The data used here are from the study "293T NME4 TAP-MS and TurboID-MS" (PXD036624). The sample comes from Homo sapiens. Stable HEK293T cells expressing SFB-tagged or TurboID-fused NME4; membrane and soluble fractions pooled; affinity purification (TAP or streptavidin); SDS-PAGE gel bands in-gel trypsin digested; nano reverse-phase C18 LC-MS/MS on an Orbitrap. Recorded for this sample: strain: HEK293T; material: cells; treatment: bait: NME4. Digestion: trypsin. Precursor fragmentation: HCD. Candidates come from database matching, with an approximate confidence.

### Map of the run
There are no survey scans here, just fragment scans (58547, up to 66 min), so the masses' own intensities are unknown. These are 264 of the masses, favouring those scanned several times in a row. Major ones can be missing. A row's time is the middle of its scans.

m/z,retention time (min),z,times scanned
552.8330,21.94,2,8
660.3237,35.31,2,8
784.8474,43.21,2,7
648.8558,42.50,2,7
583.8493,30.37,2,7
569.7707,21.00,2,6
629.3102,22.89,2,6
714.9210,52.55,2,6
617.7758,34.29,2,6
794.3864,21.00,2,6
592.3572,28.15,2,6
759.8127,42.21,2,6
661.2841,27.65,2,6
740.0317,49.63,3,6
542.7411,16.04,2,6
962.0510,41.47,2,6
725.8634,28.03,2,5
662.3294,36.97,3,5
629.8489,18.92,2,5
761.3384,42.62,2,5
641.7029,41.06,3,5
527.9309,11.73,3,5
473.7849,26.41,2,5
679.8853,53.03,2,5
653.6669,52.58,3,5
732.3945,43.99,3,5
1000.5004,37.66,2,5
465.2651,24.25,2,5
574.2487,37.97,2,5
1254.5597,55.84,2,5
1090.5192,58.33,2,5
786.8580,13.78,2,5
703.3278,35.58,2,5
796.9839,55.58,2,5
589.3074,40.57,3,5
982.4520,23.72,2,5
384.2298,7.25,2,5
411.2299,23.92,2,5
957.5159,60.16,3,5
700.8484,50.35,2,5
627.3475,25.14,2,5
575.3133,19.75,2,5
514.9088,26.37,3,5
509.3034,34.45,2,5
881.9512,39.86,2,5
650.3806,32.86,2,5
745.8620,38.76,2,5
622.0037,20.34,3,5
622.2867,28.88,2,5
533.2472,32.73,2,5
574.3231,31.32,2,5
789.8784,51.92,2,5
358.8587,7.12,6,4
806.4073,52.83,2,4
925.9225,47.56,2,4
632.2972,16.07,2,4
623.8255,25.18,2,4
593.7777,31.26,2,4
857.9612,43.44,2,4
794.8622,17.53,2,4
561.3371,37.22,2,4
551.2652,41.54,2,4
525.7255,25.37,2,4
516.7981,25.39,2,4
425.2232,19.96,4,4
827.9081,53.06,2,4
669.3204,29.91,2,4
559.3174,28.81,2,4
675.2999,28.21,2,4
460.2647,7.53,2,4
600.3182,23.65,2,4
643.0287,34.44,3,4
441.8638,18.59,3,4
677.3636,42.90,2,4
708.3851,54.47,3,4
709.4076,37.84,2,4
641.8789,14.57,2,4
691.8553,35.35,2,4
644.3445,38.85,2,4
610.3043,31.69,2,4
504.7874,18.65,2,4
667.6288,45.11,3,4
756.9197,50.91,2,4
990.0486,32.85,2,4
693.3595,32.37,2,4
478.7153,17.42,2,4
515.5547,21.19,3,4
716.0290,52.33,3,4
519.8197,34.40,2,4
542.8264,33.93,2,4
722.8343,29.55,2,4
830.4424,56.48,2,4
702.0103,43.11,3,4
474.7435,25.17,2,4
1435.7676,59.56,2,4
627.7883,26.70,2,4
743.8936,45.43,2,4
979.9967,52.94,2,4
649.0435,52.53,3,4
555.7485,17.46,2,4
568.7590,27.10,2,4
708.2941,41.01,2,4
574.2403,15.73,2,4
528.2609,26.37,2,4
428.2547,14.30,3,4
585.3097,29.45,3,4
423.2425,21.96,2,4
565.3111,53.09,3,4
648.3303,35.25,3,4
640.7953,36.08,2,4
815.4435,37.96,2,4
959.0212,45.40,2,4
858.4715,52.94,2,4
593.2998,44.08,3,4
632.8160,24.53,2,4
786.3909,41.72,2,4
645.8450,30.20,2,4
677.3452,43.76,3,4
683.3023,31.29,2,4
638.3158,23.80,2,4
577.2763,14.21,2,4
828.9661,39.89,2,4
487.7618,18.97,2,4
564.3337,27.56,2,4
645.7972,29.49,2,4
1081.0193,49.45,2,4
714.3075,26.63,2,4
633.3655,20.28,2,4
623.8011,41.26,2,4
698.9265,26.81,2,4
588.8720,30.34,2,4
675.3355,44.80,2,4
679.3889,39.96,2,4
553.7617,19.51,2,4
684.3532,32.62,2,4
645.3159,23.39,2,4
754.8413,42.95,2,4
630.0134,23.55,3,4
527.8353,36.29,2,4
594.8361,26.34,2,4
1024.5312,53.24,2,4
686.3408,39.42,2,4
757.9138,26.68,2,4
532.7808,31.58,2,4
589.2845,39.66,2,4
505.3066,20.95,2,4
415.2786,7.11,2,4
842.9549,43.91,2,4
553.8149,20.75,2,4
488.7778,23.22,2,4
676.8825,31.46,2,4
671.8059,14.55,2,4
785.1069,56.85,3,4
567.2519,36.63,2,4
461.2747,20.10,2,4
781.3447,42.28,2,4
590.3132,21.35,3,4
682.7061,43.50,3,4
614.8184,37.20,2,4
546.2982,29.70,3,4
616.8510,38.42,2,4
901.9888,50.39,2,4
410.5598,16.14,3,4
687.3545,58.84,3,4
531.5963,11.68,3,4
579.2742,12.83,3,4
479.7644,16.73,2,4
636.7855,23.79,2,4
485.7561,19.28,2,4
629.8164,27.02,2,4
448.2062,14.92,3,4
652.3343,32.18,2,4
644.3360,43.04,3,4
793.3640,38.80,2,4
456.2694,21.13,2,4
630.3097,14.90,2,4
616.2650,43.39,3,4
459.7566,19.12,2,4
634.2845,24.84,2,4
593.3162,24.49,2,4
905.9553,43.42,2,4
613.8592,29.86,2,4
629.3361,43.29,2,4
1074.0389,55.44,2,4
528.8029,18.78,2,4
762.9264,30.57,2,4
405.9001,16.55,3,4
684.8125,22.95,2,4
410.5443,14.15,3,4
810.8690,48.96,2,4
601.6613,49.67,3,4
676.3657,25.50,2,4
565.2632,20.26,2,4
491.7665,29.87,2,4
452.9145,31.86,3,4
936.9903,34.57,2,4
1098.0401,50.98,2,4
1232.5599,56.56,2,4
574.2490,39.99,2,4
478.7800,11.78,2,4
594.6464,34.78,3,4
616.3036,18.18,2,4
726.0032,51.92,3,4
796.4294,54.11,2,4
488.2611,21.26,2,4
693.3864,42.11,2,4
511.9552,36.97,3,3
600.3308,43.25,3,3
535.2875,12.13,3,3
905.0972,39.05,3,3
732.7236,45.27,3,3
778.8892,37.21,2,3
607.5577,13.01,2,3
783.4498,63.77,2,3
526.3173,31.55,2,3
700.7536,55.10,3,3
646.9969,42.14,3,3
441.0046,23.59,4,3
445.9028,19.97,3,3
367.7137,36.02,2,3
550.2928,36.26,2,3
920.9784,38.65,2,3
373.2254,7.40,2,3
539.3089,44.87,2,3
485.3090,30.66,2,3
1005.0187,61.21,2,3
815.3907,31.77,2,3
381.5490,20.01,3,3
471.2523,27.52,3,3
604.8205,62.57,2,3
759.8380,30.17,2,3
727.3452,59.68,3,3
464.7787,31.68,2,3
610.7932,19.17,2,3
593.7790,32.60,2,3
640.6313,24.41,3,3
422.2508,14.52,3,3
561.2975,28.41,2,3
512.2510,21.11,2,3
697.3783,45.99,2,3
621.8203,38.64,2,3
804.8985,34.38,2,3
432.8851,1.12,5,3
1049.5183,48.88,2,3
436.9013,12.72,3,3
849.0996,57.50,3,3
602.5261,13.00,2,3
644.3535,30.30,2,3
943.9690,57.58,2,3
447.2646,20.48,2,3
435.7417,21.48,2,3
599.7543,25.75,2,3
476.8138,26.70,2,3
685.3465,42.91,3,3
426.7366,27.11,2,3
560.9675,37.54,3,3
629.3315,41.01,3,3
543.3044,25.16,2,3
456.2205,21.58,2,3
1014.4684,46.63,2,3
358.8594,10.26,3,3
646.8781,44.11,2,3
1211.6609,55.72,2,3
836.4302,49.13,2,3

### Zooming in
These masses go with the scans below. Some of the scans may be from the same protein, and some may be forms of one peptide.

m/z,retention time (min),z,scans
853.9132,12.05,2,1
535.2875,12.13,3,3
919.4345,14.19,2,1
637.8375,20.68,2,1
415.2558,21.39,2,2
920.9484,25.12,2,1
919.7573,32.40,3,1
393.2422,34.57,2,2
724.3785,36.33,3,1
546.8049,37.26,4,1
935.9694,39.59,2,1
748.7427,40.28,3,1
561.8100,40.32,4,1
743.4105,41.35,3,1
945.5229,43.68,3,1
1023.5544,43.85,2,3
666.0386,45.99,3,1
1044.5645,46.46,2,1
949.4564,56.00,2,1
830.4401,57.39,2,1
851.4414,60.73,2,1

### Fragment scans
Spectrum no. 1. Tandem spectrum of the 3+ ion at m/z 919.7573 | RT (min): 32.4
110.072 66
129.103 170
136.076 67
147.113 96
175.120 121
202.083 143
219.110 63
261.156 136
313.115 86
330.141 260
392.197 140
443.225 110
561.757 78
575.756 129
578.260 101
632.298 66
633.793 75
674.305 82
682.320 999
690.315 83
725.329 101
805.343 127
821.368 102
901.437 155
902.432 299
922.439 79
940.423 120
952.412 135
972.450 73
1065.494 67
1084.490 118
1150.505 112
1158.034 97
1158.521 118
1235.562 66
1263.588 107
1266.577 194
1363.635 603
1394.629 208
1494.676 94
Peptide candidates:
1) SNQLFN[Deamidated]GHGGHIMPPTQSQFGEMGGK, 0.90
Source protein: Eukaryotic translation initiation factor 4 gamma 2 (EIF4G2, P78344)
Ions assigned:
682.320	y_13++
1363.635	y_13+
330.141	b_3+
1394.629	b_13+
1266.577	y_12+
129.103	y_1-H2O+
202.083	b_2+
392.197	y_4+
261.156	y_3+
575.756	b_11++
940.423	y_9+
1084.490	y_21++
1150.505	b_11+
443.225	b_4+
1263.588	b_12+
578.260	y_6+
725.329	y_7+
147.113	y_1+
1494.676	y_14+
313.115	b_3-NH3+
633.793	y_12++
110.072	imm H
632.298	b_12++

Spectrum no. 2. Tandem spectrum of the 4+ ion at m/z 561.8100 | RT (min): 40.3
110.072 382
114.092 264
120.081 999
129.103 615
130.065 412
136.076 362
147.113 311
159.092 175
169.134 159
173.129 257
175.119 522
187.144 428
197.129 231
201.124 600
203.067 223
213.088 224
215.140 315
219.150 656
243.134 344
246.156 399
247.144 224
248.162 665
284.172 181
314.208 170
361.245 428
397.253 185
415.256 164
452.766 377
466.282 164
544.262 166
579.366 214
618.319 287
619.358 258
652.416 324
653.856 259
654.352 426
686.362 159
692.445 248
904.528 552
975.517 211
Peptide candidates:
1) [Acetyl]-DLTKPVVTISDEPDILYKR, 0.35
2) other, 0.65
Source protein: Small ribosomal subunit protein uS10m (MRPS10, P82664), if the peptide is right
Ions assigned:
904.528	y_7+
175.119	y_1+
452.766	y_7++
136.076	imm Y
243.134	a_2+
618.319	y_10++
692.445	y_5+
579.366	y_4+
314.208	internal VTI
466.282	y_3+

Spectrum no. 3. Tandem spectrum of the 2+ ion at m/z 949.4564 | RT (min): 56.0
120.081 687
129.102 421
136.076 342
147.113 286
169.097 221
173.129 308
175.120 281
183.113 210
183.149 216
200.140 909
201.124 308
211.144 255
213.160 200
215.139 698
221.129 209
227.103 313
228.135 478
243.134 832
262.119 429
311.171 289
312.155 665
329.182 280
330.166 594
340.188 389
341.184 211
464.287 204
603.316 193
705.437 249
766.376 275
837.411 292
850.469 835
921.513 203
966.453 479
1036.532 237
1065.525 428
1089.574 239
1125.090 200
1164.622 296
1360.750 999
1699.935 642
Peptide candidates:
1) NITFDELVEAYQEQAK, 0.90
Source protein: Methionine synthase (MTR, Q99707)
Ions assigned:
200.140	a_2+
120.081	imm F
312.155	b_3-NH3+
966.453	y_8+
228.135	b_2+
1065.525	y_9+
129.102	y_1-H2O+
136.076	imm Y
201.124	y_2-NH3+
837.411	y_7+
311.171	b_3-H2O+
147.113	y_1+
329.182	b_3+
766.376	y_6+
603.316	y_5+

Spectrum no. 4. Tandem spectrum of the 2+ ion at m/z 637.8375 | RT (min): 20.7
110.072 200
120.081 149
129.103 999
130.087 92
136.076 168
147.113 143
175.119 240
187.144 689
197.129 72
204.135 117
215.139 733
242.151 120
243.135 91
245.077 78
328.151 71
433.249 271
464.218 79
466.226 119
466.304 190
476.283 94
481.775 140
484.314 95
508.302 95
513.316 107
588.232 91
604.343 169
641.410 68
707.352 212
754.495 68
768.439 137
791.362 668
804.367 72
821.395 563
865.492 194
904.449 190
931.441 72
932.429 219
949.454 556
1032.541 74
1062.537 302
Peptide candidates:
1) EIKLPTEMEGK, 0.99
Source protein: Probable tRNA(His) guanylyltransferase (THG1L, Q9NWX6)
Ions assigned:
129.103	y_1-H2O+
215.139	a_2+
791.362	y_7+
904.449	y_8+
466.304	b_4-H2O+
147.113	y_1+
204.135	y_2+
484.314	b_4+
130.087	y_1-NH3+
243.135	b_2+
588.232	internal PTEME
464.218	y_4+
1032.541	y_9+
328.151	internal PTE

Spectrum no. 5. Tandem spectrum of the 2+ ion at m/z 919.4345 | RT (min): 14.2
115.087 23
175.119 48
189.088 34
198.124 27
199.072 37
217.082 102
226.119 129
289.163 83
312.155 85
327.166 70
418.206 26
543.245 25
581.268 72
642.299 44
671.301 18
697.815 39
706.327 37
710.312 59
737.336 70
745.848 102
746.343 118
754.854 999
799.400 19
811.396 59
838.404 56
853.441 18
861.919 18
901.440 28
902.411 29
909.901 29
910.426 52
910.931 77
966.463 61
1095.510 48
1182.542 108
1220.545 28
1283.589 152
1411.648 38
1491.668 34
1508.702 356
Peptide candidates:
1) DTIPQTSEQKEYENR, 0.99
Source protein: Synergin gamma (SYNRG, Q9UMZ2)
Ions assigned:
754.854	y_12++
1508.702	y_12+
1283.589	y_10+
226.119	internal PQ
746.343	y_12-NH3++
1182.542	y_9+
745.848	y_12-H2O++
217.082	b_2+
312.155	b_3-H2O+
289.163	y_2+
910.931	precursor-H2O++ M+1
581.268	y_4+
327.166	internal PQT
966.463	y_7+
811.396	y_13++
710.312	y_5+
838.404	y_6+
910.426	precursor-H2O++
1095.510	y_8+
175.119	y_1+
642.299	y_10++
697.815	y_11-NH3++
1411.648	y_11+
199.072	b_2-H2O+
706.327	y_11++
1491.668	y_12-NH3+
189.088	a_2+
198.124	internal PQ-CO
418.206	y_3+
543.245	internal PQTSE
861.919	y_14++
671.301	internal PQTSEQ

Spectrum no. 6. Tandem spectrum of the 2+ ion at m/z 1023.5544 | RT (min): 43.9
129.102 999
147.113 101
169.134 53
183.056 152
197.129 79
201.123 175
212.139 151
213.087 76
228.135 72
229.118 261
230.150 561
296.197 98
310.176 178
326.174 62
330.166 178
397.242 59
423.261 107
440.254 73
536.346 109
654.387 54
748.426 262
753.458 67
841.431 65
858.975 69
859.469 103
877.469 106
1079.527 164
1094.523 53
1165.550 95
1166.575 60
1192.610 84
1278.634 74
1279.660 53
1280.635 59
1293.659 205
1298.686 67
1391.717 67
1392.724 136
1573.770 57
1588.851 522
Peptide candidates:
1) DLTKPVVTISDEPDILYK, 0.99
Source protein: Small ribosomal subunit protein uS10m (MRPS10, P82664)
Ions assigned:
129.102	y_1-H2O+
230.150	internal TK
1588.851	y_14+
748.426	y_6+
229.118	b_2+
1293.659	y_11+
330.166	b_3+
310.176	y_2+
201.123	a_2+
1079.527	y_9+
212.139	internal TK-H2O
1392.724	y_12+
536.346	y_4+
423.261	y_3+
877.469	y_7+
147.113	y_1+
296.197	internal PVV
1192.610	y_10+
197.129	internal PV
213.087	internal PD
440.254	b_4-H2O+
858.975	y_15++
753.458	b_7+
1298.686	b_12+
326.174	internal PDI
397.242	internal PVVT
654.387	b_6+
169.134	internal PV-CO

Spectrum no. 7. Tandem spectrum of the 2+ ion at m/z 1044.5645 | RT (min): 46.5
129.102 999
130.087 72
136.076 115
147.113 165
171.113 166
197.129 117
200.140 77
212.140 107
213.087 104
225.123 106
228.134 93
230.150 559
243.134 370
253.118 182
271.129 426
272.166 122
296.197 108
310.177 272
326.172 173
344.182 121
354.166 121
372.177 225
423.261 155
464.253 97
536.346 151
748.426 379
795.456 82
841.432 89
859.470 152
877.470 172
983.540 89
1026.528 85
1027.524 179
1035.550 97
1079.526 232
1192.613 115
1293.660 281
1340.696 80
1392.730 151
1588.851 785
Compared with scan 6, the neutral mass is about 42.02 Da heavier. Recurring here: that scan's y_4+, y_6+, y_7+, y_9+, y_10+, y_11+, y_12+ and y_14+. Shifted by that mass: that scan's b_3+ to 372.177, b_12+ to 1340.696.
Peptide candidates:
1) [Acetyl]-DLTKPVVTISDEPDILYK, 0.75
2) other, 0.25
Source protein: Small ribosomal subunit protein uS10m (MRPS10, P82664), if the peptide is right
Ions assigned:
129.102	y_1-H2O+
1588.851	y_14+
230.150	internal TK
271.129	b_2+
748.426	y_6+
243.134	a_2+
1293.660	y_11+
310.177	y_2+
1079.526	y_9+
372.177	b_3+
253.118	b_2-H2O+
326.172	internal PDI
877.470	y_7+
147.113	y_1+
423.261	y_3+
1392.730	y_12+
536.346	y_4+
344.182	a_3+
354.166	b_3-H2O+
197.129	internal PV
136.076	imm Y
1192.613	y_10+
296.197	internal PVV
212.140	internal TK-H2O
213.087	internal PD
1035.550	precursor-H2O++
795.456	b_7+
1340.696	b_12+
130.087	y_1-NH3+

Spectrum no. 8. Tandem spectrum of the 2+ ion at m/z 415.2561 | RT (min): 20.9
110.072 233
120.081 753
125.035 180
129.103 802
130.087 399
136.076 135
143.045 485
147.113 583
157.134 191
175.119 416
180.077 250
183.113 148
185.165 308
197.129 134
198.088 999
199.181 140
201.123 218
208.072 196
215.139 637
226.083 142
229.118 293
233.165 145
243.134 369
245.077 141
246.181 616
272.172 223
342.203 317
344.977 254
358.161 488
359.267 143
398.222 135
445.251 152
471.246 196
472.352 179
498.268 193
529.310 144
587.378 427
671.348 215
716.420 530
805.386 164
Peptide candidates:
1) LEDLIVK, 0.90
Source protein: Acetyl-CoA acetyltransferase, mitochondrial (ACAT1, P24752)
Ions assigned:
129.103	y_1-H2O+
215.139	a_2+
246.181	y_2+
147.113	y_1+
716.420	y_6+
358.161	b_3+
587.378	y_5+
130.087	y_1-NH3+
243.134	b_2+
342.203	internal DLI
471.246	b_4+
472.352	y_4+
359.267	y_3+

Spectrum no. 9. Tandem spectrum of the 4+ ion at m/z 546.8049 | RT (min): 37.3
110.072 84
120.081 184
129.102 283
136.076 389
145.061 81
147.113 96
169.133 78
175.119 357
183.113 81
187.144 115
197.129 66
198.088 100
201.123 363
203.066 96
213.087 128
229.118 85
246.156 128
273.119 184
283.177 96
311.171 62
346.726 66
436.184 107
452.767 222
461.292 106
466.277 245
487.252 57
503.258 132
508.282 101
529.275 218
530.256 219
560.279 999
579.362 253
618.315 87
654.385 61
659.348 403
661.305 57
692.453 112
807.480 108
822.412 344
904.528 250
Peptide candidates:
1) DLTKPVVT[Dehydrated]ISDEPDILYKR, 0.45
2) DLTKPVVTISDE[Dehydrated]PDILYKR, 0.25
3) DLTKPVVTISD[Dehydrated]EPDILYKR, 0.05
4) other, 0.25
The site of the modification is ambiguous.
Source protein: Small ribosomal subunit protein uS10m (MRPS10, P82664), if the peptide is right
Ions assigned (top candidate):
136.076	imm Y
201.123	a_2+
175.119	y_1+
579.362	y_4+
904.528	y_7+
466.277	y_3+
452.767	y_7++
692.453	y_5+
807.480	y_6+
508.282	y_8-H2O++
618.315	y_10++
229.118	b_2+
346.726	y_5++
654.385	b_6+

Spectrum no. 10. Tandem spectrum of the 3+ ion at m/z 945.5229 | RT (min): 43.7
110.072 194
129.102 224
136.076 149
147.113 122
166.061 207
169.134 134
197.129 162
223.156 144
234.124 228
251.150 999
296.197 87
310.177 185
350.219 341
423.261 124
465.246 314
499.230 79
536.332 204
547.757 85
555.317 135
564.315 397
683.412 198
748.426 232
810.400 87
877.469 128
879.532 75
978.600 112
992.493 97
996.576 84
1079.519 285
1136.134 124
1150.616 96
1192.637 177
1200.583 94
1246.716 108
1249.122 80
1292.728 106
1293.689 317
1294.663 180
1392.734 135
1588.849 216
Relative to scan 6, the neutral mass is about 788.45 Da heavier. The peaks in common include that scan's y_1+, y_2+, y_3+, y_6+, y_7+, y_9+, y_12+ and y_14+.
Peptide candidates:
1) LHVDVPKDLTKPVVTISDEPDILYK, 0.99
Source protein: Small ribosomal subunit protein uS10m (MRPS10, P82664)
Ions assigned:
251.150	b_2+
564.315	b_5+
350.219	b_3+
465.246	b_4+
1079.519	y_9+
748.426	y_6+
129.102	y_1-H2O+
1588.849	y_14+
683.412	internal PKDLTK
110.072	imm H
310.177	y_2+
197.129	internal VP
136.076	imm Y
223.156	a_2+
555.317	internal PKDLT
1392.734	y_12+
169.134	internal VP-CO
877.469	y_7+
1136.134	y_20++
423.261	y_3+
147.113	y_1+
1246.716	b_11+
992.493	y_8+
296.197	internal PVV

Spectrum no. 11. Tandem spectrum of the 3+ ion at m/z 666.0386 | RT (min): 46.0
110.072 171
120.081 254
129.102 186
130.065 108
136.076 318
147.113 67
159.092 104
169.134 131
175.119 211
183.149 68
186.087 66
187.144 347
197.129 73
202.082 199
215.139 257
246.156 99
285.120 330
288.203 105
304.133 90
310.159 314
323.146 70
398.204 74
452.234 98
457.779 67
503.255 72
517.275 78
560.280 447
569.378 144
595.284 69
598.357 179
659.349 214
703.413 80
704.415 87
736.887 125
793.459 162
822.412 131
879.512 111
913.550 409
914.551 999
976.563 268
Peptide candidates:
1) TLLPVPSFEDVSIPEKPK, 0.60
2) other, 0.40
Source protein: Large ribosomal subunit protein uL16m (MRPL16, Q9NX20), if the peptide is right
Ions assigned:
187.144	a_2+
215.139	b_2+
120.081	imm F
129.102	y_1-H2O+
598.357	y_5+
736.887	y_13++
197.129	b_2-H2O+
147.113	y_1+

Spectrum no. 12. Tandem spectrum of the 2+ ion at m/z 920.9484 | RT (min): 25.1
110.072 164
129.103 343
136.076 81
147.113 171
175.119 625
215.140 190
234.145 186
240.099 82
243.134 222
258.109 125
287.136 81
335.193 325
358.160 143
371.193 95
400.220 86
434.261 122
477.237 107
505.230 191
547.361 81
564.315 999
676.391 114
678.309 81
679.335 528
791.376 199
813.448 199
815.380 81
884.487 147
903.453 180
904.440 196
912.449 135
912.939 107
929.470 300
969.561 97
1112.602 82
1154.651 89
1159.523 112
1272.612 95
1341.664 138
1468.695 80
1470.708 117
Peptide candidates:
1) LEQENDDLAHELVTSK, 0.99
Source protein: Rab GTPase-activating protein 1 (RABGAP1, Q9Y3P9) (or a close relative)
Ions assigned:
129.103	y_1-H2O+
335.193	y_3+
243.134	b_2+
813.448	y_7+
791.376	y_14-NH3++
215.140	a_2+
234.145	y_2+
147.113	y_1+
110.072	imm H
884.487	y_8+
1341.664	y_12+
434.261	y_4+
1470.708	y_13+
676.391	y_6+
371.193	b_3+
1112.602	y_10+

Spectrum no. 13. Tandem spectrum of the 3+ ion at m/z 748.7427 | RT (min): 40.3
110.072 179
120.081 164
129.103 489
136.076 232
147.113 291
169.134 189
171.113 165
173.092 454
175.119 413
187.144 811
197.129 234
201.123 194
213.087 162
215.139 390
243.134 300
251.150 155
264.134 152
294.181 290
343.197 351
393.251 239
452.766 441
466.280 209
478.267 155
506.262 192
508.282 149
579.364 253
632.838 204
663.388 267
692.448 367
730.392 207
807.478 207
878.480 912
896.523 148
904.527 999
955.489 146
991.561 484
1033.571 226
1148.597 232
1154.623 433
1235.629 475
Peptide candidates:
1) [Acetyl]-DLTKPVVTISDEPDILYKR, 0.70
2) other, 0.30
Source protein: Small ribosomal subunit protein uS10m (MRPS10, P82664), if the peptide is right
Ions assigned:
904.527	y_7+
1235.629	y_10+
452.766	y_7++
175.119	y_1+
692.448	y_5+
243.134	a_2+
579.364	y_4+
136.076	imm Y
1148.597	y_9+
1033.571	y_8+
466.280	y_3+
807.478	y_6+
508.282	y_8-H2O++

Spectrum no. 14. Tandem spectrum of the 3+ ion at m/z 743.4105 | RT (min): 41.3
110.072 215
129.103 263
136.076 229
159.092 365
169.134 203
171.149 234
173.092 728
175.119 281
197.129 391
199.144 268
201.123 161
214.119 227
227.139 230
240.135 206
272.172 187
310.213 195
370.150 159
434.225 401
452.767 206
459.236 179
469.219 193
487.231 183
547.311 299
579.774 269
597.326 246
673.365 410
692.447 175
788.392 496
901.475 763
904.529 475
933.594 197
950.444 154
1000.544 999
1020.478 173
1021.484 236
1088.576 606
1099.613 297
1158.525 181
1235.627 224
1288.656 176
Peptide candidates: none found

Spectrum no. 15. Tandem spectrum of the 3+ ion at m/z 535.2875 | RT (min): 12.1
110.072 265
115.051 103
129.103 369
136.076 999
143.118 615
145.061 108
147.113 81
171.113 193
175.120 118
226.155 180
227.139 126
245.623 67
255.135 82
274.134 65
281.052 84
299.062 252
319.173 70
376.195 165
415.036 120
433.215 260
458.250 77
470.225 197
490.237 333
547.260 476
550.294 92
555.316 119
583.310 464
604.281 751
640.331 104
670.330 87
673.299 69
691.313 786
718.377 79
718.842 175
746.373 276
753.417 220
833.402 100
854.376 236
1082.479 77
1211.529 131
Peptide candidates:
1) [Delta:H(2)C(2)]-DLLHPSPEEEKRK, 0.30
2) other, 0.70
Source protein: Small ribosomal subunit protein eS27 (RPS27, P42677), if the peptide is right
Ions assigned:
129.103	y_1-H2O+
110.072	imm H
227.139	a_2+
550.294	y_9++
255.135	b_2+
147.113	y_1+
458.250	y_7++

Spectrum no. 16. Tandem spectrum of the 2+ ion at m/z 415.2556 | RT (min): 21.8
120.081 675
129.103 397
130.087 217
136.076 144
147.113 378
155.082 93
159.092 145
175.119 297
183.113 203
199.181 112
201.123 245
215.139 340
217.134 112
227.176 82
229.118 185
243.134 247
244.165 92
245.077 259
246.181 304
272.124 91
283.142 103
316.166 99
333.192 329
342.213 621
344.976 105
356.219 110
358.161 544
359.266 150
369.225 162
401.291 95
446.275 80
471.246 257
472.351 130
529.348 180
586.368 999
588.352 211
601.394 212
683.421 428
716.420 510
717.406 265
Same precursor as scan 8. The peaks in common include that scan's b_2+, b_3+, b_4+, y_1+, y_2+, y_3+, y_4+ and y_6+.
Peptide candidates:
1) LEDLIVK, 0.90
Source protein: Acetyl-CoA acetyltransferase, mitochondrial (ACAT1, P24752)
Ions assigned:
358.161	b_3+
716.420	y_6+
129.103	y_1-H2O+
147.113	y_1+
215.139	a_2+
246.181	y_2+
471.246	b_4+
243.134	b_2+
130.087	y_1-NH3+
359.266	y_3+
472.351	y_4+

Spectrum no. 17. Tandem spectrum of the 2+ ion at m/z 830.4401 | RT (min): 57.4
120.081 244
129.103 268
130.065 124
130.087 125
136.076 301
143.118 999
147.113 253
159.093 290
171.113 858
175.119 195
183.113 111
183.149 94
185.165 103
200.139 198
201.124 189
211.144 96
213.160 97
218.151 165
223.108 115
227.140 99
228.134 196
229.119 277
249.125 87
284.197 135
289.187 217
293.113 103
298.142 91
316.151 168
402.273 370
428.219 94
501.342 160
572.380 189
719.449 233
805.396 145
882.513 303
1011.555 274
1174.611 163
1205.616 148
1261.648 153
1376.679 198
Peptide candidates:
1) AVLDSYEYFAVLAAK, 0.99
Source protein: Small ribosomal subunit protein uS10m (MRPS10, P82664)
Ions assigned:
143.118	a_2+
171.113	b_2+
402.273	y_4+
882.513	y_8+
136.076	imm Y
229.119	internal LD
1011.555	y_9+
129.103	y_1-H2O+
147.113	y_1+
120.081	imm F
719.449	y_7+
289.187	y_3+
1376.679	y_12+
200.139	y_2-H2O+
201.124	y_2-NH3+
572.380	y_6+
316.151	internal LDS
218.151	y_2+
1174.611	y_10+
501.342	y_5+
1261.648	y_11+
284.197	b_3+
130.087	y_1-NH3+
293.113	internal YE
185.165	internal VL-CO
213.160	internal VL
298.142	internal LDS-H2O

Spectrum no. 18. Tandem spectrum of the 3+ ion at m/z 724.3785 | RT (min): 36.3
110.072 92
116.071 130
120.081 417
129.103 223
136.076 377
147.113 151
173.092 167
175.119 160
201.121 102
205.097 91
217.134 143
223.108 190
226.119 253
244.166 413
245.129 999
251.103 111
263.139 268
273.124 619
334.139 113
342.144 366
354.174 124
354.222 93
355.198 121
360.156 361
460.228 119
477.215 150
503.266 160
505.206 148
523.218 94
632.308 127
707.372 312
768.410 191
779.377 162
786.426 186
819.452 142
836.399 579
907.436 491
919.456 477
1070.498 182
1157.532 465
Peptide candidates:
1) FSHLTSLPQQLPSQQ[Deamidated]LMSK, 0.25
2) FSHLTSLPQQLPSQ[Deamidated]QLMSK, 0.20
3) other, 0.55
The site of the modification is ambiguous.
Source protein: La-related protein 1 (LARP1, Q6PKG0), if the peptide is right
Ions assigned (top candidate):
919.456	y_8+
120.081	imm F
129.103	y_1-H2O+
768.410	b_7-H2O+
786.426	b_7+
147.113	y_1+
460.228	y_8++
110.072	imm H

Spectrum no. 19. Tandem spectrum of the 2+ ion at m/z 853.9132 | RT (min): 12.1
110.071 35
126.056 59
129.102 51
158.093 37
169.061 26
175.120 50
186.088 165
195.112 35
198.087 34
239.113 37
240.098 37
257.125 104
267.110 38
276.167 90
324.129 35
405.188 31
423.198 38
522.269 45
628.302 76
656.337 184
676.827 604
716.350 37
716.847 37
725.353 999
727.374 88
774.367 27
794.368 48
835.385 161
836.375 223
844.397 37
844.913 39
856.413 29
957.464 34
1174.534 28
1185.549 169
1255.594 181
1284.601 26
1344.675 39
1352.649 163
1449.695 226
Peptide candidates:
1) EHGVVPQADNATPSER, 0.90
Source protein: DnaJ homolog subfamily C member 2 (DNAJC2, Q99543)
Ions assigned:
1185.549	y_11+
175.120	y_1+
522.269	b_5+
844.913	precursor-H2O++
423.198	b_4+
267.110	b_2+
239.113	a_2+
158.093	y_1-NH3+
324.129	b_3+
110.071	imm H
405.188	b_4-H2O+
774.367	y_7+
1284.601	y_12+

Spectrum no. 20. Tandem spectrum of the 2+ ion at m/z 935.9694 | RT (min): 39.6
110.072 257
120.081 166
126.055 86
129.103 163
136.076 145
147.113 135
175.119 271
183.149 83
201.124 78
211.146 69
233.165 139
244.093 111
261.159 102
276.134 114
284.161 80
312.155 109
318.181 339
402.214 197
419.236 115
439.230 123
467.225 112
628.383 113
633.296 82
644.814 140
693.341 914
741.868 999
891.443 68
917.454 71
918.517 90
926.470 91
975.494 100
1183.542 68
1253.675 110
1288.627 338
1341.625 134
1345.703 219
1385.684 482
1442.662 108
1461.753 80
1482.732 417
Peptide candidates:
1) IFGAPPPSESMEGPSLVR, 0.90
Source protein: Activator of basal transcription 1 (ABT1, Q9ULW3)
Ions assigned:
741.868	y_14++
693.341	y_13++
1385.684	y_13+
1482.732	y_14+
318.181	b_3+
1288.627	y_12+
175.119	y_1+
120.081	imm F
644.814	y_12++
233.165	a_2+
276.134	internal FGA
628.383	y_6+
261.159	b_2+
975.494	y_9+
201.124	internal SL

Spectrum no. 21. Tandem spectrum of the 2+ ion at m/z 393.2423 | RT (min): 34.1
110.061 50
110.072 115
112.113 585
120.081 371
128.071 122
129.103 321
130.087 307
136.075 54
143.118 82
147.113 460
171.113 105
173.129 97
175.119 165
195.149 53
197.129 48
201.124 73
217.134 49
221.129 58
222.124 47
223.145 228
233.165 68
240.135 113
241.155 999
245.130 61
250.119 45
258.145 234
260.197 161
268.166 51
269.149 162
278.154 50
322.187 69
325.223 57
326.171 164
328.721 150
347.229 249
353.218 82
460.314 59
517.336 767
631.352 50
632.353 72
Peptide candidates:
1) [Delta:H(2)C(2)]-ELGISIK, 0.85
2) other, 0.15
Source protein: Small ribosomal subunit protein uS10m (MRPS10, P82664) (or a close relative)
Ions assigned:
241.155	a_2+
517.336	y_5+
147.113	y_1+
129.103	y_1-H2O+
130.087	y_1-NH3+
347.229	y_3+
258.145	internal GIS
326.171	b_3+
269.149	b_2+
260.197	y_2+
128.071	a_1+
240.135	internal GIS-H2O
171.113	internal LG
173.129	internal IS-CO
143.118	internal LG-CO
201.124	internal IS
460.314	y_4+

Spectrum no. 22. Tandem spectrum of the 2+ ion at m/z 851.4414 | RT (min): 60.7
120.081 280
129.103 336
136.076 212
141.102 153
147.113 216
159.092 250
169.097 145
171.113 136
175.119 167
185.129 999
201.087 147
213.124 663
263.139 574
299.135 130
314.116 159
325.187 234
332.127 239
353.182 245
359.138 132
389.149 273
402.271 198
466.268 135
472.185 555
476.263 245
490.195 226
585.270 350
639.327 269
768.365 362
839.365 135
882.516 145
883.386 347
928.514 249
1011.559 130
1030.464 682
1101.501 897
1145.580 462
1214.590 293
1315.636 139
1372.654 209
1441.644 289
Peptide candidates:
1) [Acetyl]-AVLDSYEYFAVLAAK, 0.30
2) other, 0.70
Source protein: Small ribosomal subunit protein uS10m (MRPS10, P82664), if the peptide is right
Ions assigned:
185.129	a_2+
213.124	b_2+
129.103	y_1-H2O+
120.081	imm F
147.113	y_1+
136.076	imm Y
402.271	y_4+
882.516	y_8+
1011.559	y_9+

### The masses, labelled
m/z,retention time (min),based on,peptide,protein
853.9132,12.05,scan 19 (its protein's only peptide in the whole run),EHGVVPQADNATPSER,DNAJC2 (rests on one peptide)
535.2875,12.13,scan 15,[Delta:H(2)C(2)]-DLLHPSPEEEKRK (only a guess),"RPS27, if the peptide is right"
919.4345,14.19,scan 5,DTIPQTSEQKEYENR,SYNRG
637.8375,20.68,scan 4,EIKLPTEMEGK,THG1L
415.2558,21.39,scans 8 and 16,LEDLIVK,ACAT1
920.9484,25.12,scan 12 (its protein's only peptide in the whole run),LEQENDDLAHELVTSK,RABGAP1 (or a close relative) (rests on one peptide)
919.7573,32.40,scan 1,SNQLFN[Deamidated]GHGGHIMPPTQSQFGEMGGK,EIF4G2
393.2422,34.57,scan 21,[Delta:H(2)C(2)]-ELGISIK,MRPS10 (or a close relative)
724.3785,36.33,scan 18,FSHLTSLPQQLPSQQ[Deamidated]LMSK (only a guess),"LARP1, if the peptide is right"
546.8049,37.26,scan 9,DLTKPVVT[Dehydrated]ISDEPDILYKR (only a guess),"MRPS10, if the peptide is right"
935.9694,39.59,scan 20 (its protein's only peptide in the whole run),IFGAPPPSESMEGPSLVR,ABT1 (rests on one peptide)
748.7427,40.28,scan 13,[Acetyl]-DLTKPVVTISDEPDILYKR (uncertain),"MRPS10, if the peptide is right"
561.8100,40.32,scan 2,[Acetyl]-DLTKPVVTISDEPDILYKR (only a guess),"MRPS10, if the peptide is right"
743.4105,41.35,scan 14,unknown,-
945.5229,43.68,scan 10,LHVDVPKDLTKPVVTISDEPDILYK,MRPS10
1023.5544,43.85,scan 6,DLTKPVVTISDEPDILYK,MRPS10
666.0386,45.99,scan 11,TLLPVPSFEDVSIPEKPK (uncertain),"MRPL16, if the peptide is right"
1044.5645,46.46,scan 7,[Acetyl]-DLTKPVVTISDEPDILYK (uncertain),"MRPS10, if the peptide is right"
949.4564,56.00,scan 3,NITFDELVEAYQEQAK,MTR
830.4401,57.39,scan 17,AVLDSYEYFAVLAAK,MRPS10
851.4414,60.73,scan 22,[Acetyl]-AVLDSYEYFAVLAAK (only a guess),"MRPS10, if the peptide is right"

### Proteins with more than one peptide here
- Scans 6, 10, 17 and 21: 4 peptides of Small ribosomal subunit protein uS10m (MRPS10, P82664). These scans cover residues 50-74 and 86-107 of its 201 residues. 1 of the peptides could also come from a close relative. Scans 2, 7, 9, 13 and 22 may belong here too.